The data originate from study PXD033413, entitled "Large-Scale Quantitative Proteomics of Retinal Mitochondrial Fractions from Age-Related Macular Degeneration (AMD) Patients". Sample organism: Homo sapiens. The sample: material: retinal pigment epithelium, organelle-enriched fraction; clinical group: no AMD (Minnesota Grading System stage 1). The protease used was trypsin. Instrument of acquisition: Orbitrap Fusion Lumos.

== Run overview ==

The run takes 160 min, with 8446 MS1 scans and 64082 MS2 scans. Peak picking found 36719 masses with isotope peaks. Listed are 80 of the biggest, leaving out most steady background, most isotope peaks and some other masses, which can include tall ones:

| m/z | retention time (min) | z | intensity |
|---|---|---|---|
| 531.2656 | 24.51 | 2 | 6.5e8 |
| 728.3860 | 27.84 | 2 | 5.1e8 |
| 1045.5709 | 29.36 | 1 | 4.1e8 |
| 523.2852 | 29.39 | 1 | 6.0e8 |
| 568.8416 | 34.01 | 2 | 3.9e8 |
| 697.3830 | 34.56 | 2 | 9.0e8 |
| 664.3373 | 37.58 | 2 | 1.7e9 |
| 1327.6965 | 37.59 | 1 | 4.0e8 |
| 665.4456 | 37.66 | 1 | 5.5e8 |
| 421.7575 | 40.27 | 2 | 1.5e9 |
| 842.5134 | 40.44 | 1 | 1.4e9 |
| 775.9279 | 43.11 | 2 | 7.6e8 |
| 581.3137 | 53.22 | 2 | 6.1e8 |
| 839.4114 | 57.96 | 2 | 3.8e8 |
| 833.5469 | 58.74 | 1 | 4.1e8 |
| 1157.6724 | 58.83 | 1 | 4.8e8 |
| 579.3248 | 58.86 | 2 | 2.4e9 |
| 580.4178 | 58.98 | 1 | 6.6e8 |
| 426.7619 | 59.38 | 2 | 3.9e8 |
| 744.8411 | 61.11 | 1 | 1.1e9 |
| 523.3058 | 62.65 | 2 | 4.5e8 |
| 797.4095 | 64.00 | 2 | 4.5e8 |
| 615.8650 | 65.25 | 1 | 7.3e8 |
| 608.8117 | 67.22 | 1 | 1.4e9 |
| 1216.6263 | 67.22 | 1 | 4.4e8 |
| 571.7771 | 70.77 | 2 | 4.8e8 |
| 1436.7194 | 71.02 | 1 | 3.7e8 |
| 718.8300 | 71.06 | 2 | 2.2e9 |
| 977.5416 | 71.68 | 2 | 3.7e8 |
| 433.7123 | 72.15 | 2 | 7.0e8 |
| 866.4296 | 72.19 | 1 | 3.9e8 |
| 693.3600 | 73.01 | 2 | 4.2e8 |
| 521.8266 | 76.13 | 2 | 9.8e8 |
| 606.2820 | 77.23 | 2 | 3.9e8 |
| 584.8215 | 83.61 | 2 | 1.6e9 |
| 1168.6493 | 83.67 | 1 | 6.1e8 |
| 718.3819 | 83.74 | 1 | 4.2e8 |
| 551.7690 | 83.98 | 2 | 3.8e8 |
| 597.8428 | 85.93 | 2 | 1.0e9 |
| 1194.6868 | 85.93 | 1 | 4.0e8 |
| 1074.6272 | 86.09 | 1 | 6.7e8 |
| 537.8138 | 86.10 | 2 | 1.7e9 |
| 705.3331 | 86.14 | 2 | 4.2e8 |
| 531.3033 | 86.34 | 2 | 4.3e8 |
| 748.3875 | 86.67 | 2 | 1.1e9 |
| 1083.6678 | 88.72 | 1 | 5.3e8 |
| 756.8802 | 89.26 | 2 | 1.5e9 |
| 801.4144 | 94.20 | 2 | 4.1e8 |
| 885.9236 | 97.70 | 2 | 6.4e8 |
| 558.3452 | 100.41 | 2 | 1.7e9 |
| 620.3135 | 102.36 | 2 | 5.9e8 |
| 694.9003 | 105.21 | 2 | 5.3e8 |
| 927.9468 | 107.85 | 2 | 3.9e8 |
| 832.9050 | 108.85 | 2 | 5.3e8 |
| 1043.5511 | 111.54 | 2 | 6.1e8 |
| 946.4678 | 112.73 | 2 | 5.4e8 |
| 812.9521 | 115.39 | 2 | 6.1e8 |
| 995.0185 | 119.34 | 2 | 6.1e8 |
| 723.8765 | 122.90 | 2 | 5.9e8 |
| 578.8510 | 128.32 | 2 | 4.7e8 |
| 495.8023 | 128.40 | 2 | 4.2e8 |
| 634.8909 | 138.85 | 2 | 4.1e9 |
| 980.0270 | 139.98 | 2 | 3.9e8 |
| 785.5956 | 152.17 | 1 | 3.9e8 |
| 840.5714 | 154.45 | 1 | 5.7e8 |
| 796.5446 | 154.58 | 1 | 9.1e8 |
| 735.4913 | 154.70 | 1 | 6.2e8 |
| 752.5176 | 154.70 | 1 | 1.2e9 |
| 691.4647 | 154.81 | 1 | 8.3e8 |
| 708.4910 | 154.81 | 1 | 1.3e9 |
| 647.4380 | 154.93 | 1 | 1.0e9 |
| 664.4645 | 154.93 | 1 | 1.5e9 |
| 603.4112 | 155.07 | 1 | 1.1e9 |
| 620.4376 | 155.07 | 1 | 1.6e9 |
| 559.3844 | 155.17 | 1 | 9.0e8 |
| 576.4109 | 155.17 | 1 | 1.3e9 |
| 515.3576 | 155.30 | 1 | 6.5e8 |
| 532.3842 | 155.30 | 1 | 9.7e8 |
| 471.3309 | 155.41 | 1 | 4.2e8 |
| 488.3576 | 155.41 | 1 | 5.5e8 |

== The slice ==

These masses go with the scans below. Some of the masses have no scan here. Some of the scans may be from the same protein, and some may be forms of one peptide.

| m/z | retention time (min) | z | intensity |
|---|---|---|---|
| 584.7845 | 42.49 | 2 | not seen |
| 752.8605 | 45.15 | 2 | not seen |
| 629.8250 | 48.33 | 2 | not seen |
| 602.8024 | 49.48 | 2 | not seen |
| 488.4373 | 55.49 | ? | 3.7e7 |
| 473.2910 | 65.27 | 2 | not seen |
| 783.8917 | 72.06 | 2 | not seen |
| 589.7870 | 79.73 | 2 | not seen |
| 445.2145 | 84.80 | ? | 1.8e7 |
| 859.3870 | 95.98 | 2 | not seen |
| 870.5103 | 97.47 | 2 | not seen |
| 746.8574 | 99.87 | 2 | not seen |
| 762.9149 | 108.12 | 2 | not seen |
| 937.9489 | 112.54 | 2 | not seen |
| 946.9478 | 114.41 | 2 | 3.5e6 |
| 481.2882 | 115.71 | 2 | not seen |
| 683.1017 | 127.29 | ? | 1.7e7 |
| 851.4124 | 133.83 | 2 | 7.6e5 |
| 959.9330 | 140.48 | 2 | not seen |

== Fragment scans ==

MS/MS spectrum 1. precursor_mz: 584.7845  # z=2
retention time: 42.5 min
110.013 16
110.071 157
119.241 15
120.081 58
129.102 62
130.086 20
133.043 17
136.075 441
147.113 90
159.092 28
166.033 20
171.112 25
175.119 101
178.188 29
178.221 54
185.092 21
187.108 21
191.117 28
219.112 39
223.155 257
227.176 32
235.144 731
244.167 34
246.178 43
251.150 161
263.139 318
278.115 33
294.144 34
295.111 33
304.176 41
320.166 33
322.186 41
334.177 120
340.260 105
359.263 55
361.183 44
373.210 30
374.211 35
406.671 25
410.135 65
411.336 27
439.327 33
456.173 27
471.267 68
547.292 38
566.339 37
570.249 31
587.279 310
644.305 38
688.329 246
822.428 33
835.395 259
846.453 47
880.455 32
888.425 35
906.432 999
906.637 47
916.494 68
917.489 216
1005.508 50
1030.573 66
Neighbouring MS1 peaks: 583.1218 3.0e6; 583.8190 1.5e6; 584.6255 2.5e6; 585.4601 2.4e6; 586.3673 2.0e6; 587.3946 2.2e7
Interpretation: YVAFTPEGER
How sure: high, 99%
From: Endoplasmic reticulum chaperone BiP (HSPA5, P11021)
Fragment assignments:
mz,ion
120.081,Imm-F
136.075,Imm-Y
171.112,internal VA
175.119,y1+
191.117,internal AF-CO
219.112,internal AF
235.144,a2+
263.139,b2+
294.144,y5++
334.177,b3+
361.183,y3+
570.249,y5-NH3+
587.279,y5+
688.329,y6+
835.395,y7+
888.425,y8-H2O+
906.432,y8+
1005.508,y9+

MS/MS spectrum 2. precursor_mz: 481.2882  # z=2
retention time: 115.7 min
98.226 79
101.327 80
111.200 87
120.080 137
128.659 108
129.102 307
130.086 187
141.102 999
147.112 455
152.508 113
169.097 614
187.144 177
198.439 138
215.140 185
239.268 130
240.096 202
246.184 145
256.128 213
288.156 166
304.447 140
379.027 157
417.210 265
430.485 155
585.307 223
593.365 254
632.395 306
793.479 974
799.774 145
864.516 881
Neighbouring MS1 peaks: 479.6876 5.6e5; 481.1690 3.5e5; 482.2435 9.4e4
Interpretation: PASLSFLVK
How sure: high, 99%
From: Protein scribble homolog (SCRIB, Q14160)
Fragment assignments:
mz,ion
120.080,Imm-F
129.102,y1-H2O+
130.086,y1-NH3+
141.102,a2+
147.112,y1+
169.097,b2+
246.184,y2+
256.128,b3+
288.156,internal SLS
585.307,b6-H2O+
593.365,y5+
793.479,y7+
864.516,y8+

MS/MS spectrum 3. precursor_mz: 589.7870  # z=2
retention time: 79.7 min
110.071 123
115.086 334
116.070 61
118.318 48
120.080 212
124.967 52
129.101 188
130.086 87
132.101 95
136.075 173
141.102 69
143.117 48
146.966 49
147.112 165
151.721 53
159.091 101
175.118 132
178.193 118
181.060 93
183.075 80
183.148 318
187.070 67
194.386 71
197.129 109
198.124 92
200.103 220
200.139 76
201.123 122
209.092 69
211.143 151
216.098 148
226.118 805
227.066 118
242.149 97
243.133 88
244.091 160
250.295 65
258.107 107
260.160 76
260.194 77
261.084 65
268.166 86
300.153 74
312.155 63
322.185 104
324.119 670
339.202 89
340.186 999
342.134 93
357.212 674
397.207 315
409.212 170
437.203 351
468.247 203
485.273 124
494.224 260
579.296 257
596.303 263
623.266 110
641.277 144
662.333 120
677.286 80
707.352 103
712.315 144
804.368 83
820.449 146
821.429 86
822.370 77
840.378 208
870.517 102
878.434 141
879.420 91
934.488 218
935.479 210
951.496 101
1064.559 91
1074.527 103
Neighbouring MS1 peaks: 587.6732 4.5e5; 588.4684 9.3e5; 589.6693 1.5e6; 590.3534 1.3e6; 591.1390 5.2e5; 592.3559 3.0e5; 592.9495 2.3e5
Interpretation: not identified

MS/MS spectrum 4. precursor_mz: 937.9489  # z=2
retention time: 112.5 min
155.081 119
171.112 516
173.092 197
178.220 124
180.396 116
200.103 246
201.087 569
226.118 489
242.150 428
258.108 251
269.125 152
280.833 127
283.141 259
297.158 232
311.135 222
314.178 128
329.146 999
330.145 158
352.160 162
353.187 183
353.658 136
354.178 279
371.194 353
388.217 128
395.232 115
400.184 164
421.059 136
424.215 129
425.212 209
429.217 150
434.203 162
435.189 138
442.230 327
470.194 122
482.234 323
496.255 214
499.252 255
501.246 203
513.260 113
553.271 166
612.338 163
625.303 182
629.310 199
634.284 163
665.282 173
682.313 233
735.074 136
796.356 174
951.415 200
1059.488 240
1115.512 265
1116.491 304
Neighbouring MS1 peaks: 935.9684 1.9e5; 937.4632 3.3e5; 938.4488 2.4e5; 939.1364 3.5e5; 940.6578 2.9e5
Interpretation: AVAEQLFGPQAQAEN[Ammonia-loss]TAF
How sure: very low, 25%
Could also be: AVAEQLFGPQ[Ammonia-loss]AQAENTAF (very low, 5%); AVAEQLFGPQAQ[Ammonia-loss]AENTAF (very low, 5%); none of these (medium, 65%)
The peaks do not settle the modification site.
From: Retinaldehyde-binding protein 1 (RLBP1, P12271), if the peptide is right
Fragment assignments, assuming the first:
mz,ion
171.112,b2+
242.150,b3+
283.141,internal GPQ
297.158,internal PQA
311.135,internal AEQ-H2O
329.146,internal AEQ
353.187,b4-H2O+
354.178,internal GPQA
371.194,b4+
400.184,internal AQAE
425.212,internal PQAQ
435.189,y4+
442.230,internal AEQL
496.255,internal PQAQA
499.252,b5+
612.338,b6+
1059.488,y10+
1116.491,y11+

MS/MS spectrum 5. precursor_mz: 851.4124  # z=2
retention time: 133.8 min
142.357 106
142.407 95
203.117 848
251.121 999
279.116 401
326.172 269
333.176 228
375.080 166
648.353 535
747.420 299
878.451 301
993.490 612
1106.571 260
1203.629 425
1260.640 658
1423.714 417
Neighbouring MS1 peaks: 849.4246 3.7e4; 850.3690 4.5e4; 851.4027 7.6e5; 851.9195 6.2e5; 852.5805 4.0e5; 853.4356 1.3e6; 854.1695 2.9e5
Interpretation: FMYGPLDMVTLTGEK
How sure: high, 99%
From: Membrane-associated phosphatidylinositol transfer protein 2 (PITPNM2, Q9BZ72)
Fragment assignments:
mz,ion
251.121,a2+
279.116,b2+
326.172,internal PLD
333.176,y3+
648.353,y6+
747.420,y7+
878.451,y8+
993.490,y9+
1106.571,y10+
1203.629,y11+
1260.640,y12+
1423.714,y13+

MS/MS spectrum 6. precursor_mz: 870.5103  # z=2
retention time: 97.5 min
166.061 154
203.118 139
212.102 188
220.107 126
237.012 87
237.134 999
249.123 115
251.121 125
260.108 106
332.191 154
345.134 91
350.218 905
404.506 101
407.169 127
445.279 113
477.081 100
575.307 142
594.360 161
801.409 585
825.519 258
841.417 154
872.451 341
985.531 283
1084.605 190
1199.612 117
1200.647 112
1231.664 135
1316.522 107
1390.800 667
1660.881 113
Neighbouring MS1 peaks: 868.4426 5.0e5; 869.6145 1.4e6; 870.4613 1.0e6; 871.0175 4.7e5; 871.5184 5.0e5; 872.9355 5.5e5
Interpretation: VHLPNGSPIPAVLLANK
How sure: fairly high, 90%
From: Ras-related protein Rab-32 (RAB32, Q13637)
Fragment assignments:
mz,ion
212.102,internal PN
237.134,b2+
332.191,y3+
350.218,b3+
445.279,y4+
825.519,y8+
1390.800,y14+
Probably co-isolated: FMQTFVLAPEGSVANK [z=2] - y8+ 801.409, y9+ 872.451, y10+ 985.531, y11+ 1084.605, y12+ 1231.664

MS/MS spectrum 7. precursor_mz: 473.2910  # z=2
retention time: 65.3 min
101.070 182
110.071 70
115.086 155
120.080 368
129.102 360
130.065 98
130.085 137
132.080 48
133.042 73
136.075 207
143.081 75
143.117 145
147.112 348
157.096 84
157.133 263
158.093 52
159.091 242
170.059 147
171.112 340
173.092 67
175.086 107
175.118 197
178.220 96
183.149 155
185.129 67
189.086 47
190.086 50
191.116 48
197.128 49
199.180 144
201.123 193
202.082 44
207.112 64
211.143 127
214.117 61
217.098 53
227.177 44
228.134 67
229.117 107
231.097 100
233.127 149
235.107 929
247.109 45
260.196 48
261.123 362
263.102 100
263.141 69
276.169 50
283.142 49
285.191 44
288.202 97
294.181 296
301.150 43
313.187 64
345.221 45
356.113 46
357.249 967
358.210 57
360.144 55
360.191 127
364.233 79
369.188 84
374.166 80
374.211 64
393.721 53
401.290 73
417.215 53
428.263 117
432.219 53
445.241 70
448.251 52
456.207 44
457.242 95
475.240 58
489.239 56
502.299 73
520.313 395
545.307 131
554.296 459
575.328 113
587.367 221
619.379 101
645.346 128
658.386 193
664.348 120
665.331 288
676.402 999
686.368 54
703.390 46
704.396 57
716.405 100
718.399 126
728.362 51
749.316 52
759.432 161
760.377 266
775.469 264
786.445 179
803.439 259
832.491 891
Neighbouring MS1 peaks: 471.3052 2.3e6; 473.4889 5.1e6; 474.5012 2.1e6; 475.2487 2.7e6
Interpretation: LGVGVYPIK
How sure: high, 99%
From: Membrane-associated phosphatidylinositol transfer protein 2 (PITPNM2, Q9BZ72)
Fragment assignments:
mz,ion
129.102,y1-H2O+
130.085,y1-NH3+
136.075,Imm-Y
143.117,a2+
147.112,y1+
171.112,b2+
214.117,internal GVG
260.196,y2+
313.187,internal GVGV
357.249,y3+
360.191,internal VYP
417.215,internal GVYP
502.299,y4-H2O+
520.313,y4+
619.379,y5+
676.402,y6+
775.469,y7+
832.491,y8+

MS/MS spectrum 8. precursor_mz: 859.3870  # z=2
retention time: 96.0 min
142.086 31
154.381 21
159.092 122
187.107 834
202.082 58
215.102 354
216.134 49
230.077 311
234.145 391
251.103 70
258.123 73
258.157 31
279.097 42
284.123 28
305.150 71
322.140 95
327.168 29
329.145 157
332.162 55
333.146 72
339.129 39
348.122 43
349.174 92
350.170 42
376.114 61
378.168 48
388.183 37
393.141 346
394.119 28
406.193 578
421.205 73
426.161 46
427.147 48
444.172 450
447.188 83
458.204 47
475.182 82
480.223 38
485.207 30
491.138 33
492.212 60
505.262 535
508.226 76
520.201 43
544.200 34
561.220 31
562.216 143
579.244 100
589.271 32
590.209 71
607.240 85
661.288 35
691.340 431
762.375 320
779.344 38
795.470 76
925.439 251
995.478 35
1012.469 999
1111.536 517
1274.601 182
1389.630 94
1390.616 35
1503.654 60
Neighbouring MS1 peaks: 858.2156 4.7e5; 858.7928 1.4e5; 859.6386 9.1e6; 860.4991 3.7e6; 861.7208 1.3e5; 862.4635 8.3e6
Interpretation: DVNDYVSYAWVGDSK
How sure: high, 99%
From: Inositol polyphosphate 5-phosphatase K (INPP5K, Q9BT40)
Fragment assignments:
mz,ion
159.092,Imm-W
187.107,a2+
202.082,internal ND-CO
215.102,b2+
216.134,y2-H2O+
230.077,internal ND
234.145,y2+
251.103,internal SY
258.123,internal AW
279.097,internal DY
322.140,internal SYA
329.145,b3+
332.162,internal YVS-H2O
349.174,y3+
350.170,internal YVS
378.168,internal DYV
388.183,y4-H2O+
393.141,internal NDY
406.193,y4+
421.205,internal VSYA
426.161,b4-H2O+
427.147,b4-NH3+
444.172,b4+
458.204,internal WVGD
505.262,y5+
579.244,a5+
590.209,b5-NH3+
607.240,b5+
691.340,y6+
762.375,y7+
925.439,y8+
1012.469,y9+
1111.536,y10+
1274.601,y11+
1389.630,y12+

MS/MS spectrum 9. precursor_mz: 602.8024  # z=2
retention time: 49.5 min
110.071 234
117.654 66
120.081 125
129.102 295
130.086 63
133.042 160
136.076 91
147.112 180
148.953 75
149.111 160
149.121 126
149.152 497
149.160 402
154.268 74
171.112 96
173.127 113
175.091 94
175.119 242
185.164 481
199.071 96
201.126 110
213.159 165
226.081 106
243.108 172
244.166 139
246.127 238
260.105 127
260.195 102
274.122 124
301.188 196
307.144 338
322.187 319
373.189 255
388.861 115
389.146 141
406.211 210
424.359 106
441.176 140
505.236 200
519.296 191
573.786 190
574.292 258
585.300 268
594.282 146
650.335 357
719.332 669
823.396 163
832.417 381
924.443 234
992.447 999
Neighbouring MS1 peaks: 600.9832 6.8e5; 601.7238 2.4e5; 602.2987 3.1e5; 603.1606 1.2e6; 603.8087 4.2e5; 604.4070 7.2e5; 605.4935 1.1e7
Interpretation: LVC[Carbamidomethyl]LDVSENR
How sure: high, 99%
From: Protein scribble homolog (SCRIB, Q14160)
Fragment assignments:
mz,ion
133.042,Imm-C(cam)
175.119,y1+
185.164,a2+
213.159,b2+
373.189,b3+
389.146,internal C[Carbamidomethyl]LD
505.236,y4+
719.332,y6+
832.417,y7+
992.447,y8+

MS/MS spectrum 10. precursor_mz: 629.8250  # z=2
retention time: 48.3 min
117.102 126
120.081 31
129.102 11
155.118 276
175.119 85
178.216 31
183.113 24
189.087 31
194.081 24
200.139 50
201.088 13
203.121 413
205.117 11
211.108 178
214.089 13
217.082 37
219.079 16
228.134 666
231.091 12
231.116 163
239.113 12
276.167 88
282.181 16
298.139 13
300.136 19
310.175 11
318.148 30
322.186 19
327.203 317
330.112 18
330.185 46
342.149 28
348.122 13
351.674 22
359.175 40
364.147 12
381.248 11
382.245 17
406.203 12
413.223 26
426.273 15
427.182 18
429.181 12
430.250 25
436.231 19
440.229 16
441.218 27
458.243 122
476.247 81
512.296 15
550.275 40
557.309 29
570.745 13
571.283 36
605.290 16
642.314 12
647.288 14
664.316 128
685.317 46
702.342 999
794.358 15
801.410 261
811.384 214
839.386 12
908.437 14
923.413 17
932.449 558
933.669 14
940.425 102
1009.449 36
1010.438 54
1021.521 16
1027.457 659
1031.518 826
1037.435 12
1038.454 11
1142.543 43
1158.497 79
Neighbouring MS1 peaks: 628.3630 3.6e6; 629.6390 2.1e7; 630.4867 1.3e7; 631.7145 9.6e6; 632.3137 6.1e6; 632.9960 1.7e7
Interpretation: VQVMVPEAETR
How sure: high, 99%
From: BOS complex subunit NOMO2 (NOMO2, Q5JPE7) (or a close relative)
Fragment assignments:
mz,ion
175.119,y1+
200.139,a2+
201.088,internal EA
203.121,internal VM-CO
211.108,b2-NH3+
228.134,b2+
231.116,internal VM
276.167,y2+
298.139,internal PEA
310.175,b3-NH3+
327.203,b3+
330.185,internal VMV
351.674,y6++
359.175,internal QVM
427.182,internal PEAE
430.250,a4+
440.229,b4-H2O+
441.218,b4-NH3+
458.243,b4+
476.247,y4+
557.309,b5+
571.283,y10-H2O++
605.290,y5+
685.317,y6-NH3+
702.342,y6+
801.410,y7+
932.449,y8+
1031.518,y9+
1142.543,y10-NH3+

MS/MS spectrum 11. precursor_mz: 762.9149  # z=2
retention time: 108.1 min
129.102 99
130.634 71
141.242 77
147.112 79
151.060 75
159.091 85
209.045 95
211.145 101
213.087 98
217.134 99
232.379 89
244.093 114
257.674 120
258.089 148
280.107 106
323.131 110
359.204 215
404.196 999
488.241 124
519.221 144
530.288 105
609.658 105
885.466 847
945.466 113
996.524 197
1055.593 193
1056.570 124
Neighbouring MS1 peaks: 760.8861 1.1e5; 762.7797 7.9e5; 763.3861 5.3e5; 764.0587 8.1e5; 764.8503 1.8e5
Interpretation: no confident match

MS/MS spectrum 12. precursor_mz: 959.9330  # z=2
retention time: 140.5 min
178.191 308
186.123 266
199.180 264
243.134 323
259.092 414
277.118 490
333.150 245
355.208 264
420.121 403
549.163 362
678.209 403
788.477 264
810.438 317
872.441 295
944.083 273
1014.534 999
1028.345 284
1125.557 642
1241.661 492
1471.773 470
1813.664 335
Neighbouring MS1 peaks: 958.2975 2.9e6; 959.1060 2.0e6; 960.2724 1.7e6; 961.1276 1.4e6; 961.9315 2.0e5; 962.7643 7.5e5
Interpretation: C[Pyro-carbamidomethyl]EFEEVQGFLDQVAHK
How sure: low, 40%
Could also be: none of these (low, 60%)
From: Large ribosomal subunit protein uL16m (MRPL16, Q9NX20), if the peptide is right
Fragment assignments:
mz,ion
259.092,internal EE
277.118,internal EF
355.208,y3+
420.121,b3+
549.163,b4+
678.209,b5+
810.438,y7+
1014.534,y9+
1125.557,y10-NH3+
1241.661,y11+

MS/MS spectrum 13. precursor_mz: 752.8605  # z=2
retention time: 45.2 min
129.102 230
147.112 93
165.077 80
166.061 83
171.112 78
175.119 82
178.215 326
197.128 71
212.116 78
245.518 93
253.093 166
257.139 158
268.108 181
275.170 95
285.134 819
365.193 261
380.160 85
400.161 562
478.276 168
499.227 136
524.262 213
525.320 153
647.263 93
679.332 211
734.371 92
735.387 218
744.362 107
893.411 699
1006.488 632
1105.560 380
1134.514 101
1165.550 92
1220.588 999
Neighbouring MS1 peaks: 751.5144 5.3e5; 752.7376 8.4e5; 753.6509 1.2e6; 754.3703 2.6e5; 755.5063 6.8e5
Interpretation: FHDVLGNERPSAY
How sure: fairly high, 90%
From: Transmembrane glycoprotein NMB (GPNMB, Q14956)
Fragment assignments:
mz,ion
171.112,internal LG
253.093,internal HD
257.139,a2+
285.134,b2+
400.161,b3+
499.227,b4+
679.332,y12++
893.411,y8+
1006.488,y9+
1105.560,y10+
1220.588,y11+

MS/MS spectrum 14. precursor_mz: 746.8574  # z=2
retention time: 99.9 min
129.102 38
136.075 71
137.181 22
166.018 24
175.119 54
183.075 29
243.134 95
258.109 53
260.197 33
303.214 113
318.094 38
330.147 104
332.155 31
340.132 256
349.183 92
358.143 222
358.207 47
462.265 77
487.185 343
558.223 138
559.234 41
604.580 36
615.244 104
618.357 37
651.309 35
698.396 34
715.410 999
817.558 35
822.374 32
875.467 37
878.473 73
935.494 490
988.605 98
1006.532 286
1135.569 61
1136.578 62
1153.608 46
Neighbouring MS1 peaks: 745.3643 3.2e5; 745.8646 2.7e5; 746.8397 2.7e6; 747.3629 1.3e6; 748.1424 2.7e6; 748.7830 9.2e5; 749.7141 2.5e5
Interpretation: C[Pyro-carbamidomethyl]TIEAGYPGVLSSR
How sure: medium, 70%
Could also be: none of these (very low, 30%)
From: Retinaldehyde-binding protein 1 (RLBP1, P12271), if the peptide is right
Fragment assignments:
mz,ion
136.075,Imm-Y
175.119,y1+
243.134,internal IE
258.109,internal EAG
330.147,a3+
332.155,y3-NH3+
340.132,b3-H2O+
349.183,y3+
358.143,b3+
358.207,y7++
462.265,y4+
487.185,b4+
558.223,b5+
615.244,b6+
618.357,y6+
715.410,y7+
878.473,y8+
935.494,y9+
1006.532,y10+
1135.569,y11+
1136.578,y11+ M+1

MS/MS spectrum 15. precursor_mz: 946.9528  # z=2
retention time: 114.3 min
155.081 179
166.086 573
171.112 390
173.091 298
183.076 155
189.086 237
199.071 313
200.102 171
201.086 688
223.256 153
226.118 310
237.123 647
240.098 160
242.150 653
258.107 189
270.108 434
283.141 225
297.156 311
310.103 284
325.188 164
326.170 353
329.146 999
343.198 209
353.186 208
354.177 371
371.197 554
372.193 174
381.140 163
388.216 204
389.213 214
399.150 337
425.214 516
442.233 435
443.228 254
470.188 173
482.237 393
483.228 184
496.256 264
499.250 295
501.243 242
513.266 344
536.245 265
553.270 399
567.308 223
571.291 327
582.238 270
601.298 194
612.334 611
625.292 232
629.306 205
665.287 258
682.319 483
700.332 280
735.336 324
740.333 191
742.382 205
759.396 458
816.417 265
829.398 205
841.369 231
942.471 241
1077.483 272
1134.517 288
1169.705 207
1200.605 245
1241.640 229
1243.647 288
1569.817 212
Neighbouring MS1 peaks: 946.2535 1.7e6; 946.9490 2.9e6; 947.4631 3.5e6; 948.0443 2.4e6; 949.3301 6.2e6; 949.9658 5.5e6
Interpretation: AVAEQLFGPQAQAEN[Deamidated]TAF
How sure: fairly high, 90%
From: Retinaldehyde-binding protein 1 (RLBP1, P12271)
Fragment assignments:
mz,ion
166.086,y1+
171.112,b2+
237.123,y2+
242.150,b3+
283.141,internal GPQ
297.156,internal PQA
329.146,internal AEQ
354.177,internal GPQA
425.214,internal PQAQ
499.250,b5+
582.238,y5+
612.334,b6+
625.292,internal PQAQAE
742.382,b7-NH3+
759.396,b7+
816.417,b8+
1077.483,y10+

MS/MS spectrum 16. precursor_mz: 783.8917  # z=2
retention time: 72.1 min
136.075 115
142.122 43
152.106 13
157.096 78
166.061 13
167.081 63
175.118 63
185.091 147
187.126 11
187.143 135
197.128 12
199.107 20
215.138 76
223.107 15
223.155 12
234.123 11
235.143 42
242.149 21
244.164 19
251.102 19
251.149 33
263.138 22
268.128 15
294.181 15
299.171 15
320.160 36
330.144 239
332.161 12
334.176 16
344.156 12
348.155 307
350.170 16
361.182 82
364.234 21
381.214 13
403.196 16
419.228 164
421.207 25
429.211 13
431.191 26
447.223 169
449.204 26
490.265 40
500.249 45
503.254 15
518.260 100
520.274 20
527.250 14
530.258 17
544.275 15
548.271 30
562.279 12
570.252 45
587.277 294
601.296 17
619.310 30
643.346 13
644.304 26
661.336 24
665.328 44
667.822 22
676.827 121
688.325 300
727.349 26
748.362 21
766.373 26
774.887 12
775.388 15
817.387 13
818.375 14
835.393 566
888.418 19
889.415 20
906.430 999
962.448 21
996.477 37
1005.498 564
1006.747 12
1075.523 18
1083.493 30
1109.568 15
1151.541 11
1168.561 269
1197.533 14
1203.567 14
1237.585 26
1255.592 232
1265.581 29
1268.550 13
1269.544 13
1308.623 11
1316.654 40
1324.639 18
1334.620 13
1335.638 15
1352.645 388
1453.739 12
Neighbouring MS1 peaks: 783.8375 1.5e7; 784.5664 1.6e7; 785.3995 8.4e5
Compared with scan 1, the neutral mass is about 398.21 Da heavier. The peaks in common include scan 1's y1+, y3+, y5+, y6+, y7+, y8+ and y9+.
Interpretation: ITPSYVAFTPEGER
How sure: high, 99%
From: Endoplasmic reticulum chaperone BiP (HSPA5, P11021)
Fragment assignments:
mz,ion
136.075,Imm-Y
157.096,internal PS-CO
167.081,internal PS-H2O
175.118,y1+
185.091,internal PS
187.143,a2+
197.128,b2-H2O+
199.107,internal TP
215.138,b2+
223.107,internal SY-CO
235.143,internal YV-CO
251.102,internal SY
263.138,internal YV
294.181,b3-H2O+
320.160,internal AFT
330.144,internal PSY-H2O
332.161,internal SYV-H2O
334.176,internal YVA
344.156,y3-NH3+
348.155,internal PSY
350.170,internal SYV
361.182,y3+
381.214,b4-H2O+
419.228,internal VAFT
421.207,internal SYVA
447.223,internal PSYV
449.204,internal TPSY
503.254,y9++
518.260,internal PSYVA
544.275,b5-H2O+
570.252,y5-NH3+
587.277,y5+
643.346,b6-H2O+
665.328,internal PSYVAF
667.822,y12-H2O++
676.827,y12++
688.325,y6+
727.349,y13++
774.887,prec-H2O++
775.388,prec-H2O++ M+1
817.387,y7-H2O+
835.393,y7+
888.418,y8-H2O+
889.415,y8-H2O+ M+1
906.430,y8+
1005.498,y9+
1151.541,y10-NH3+
1168.561,y10+
1237.585,y11-H2O+
1255.592,y11+
1352.645,y12+

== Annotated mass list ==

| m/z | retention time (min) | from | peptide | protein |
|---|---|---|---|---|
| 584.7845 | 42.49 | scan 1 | YVAFTPEGER | HSPA5 |
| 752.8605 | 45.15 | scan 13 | FHDVLGNERPSAY | GPNMB |
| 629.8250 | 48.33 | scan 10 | VQVMVPEAETR | NOMO2 (or a close relative) |
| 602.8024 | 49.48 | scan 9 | LVC[Carbamidomethyl]LDVSENR | SCRIB |
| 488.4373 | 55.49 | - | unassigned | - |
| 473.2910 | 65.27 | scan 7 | LGVGVYPIK | PITPNM2 |
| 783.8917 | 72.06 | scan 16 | ITPSYVAFTPEGER | HSPA5 |
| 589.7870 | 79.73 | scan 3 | unassigned | - |
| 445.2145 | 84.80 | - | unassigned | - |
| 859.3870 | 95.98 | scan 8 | DVNDYVSYAWVGDSK | INPP5K |
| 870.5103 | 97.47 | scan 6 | VHLPNGSPIPAVLLANK | RAB32 |
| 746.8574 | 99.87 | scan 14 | C[Pyro-carbamidomethyl]TIEAGYPGVLSSR (uncertain) | RLBP1, if the peptide is right |
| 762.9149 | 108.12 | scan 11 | unassigned | - |
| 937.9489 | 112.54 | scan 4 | AVAEQLFGPQAQAEN[Ammonia-loss]TAF (only a guess) | RLBP1, if the peptide is right |
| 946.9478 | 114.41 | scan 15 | AVAEQLFGPQAQAEN[Deamidated]TAF | RLBP1 |
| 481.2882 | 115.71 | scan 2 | PASLSFLVK | SCRIB |
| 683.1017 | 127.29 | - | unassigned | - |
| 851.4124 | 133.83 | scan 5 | FMYGPLDMVTLTGEK | PITPNM2 |
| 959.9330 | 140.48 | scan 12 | C[Pyro-carbamidomethyl]EFEEVQGFLDQVAHK (only a guess) | MRPL16, if the peptide is right |

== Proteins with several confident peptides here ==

- Scans 1 and 16: 2 peptides of Endoplasmic reticulum chaperone BiP (HSPA5, P11021). These scans cover residues 61-74 of its 654 residues.
- Scans 2 and 9: 2 peptides of Protein scribble homolog (SCRIB, Q14160). These scans cover residues 167-175 and 222-231 of its 1655 residues.
- Scans 5 and 7: 2 peptides of Membrane-associated phosphatidylinositol transfer protein 2 (PITPNM2, Q9BZ72). These scans cover residues 1024-1038 and 1076-1084 of its 1349 residues.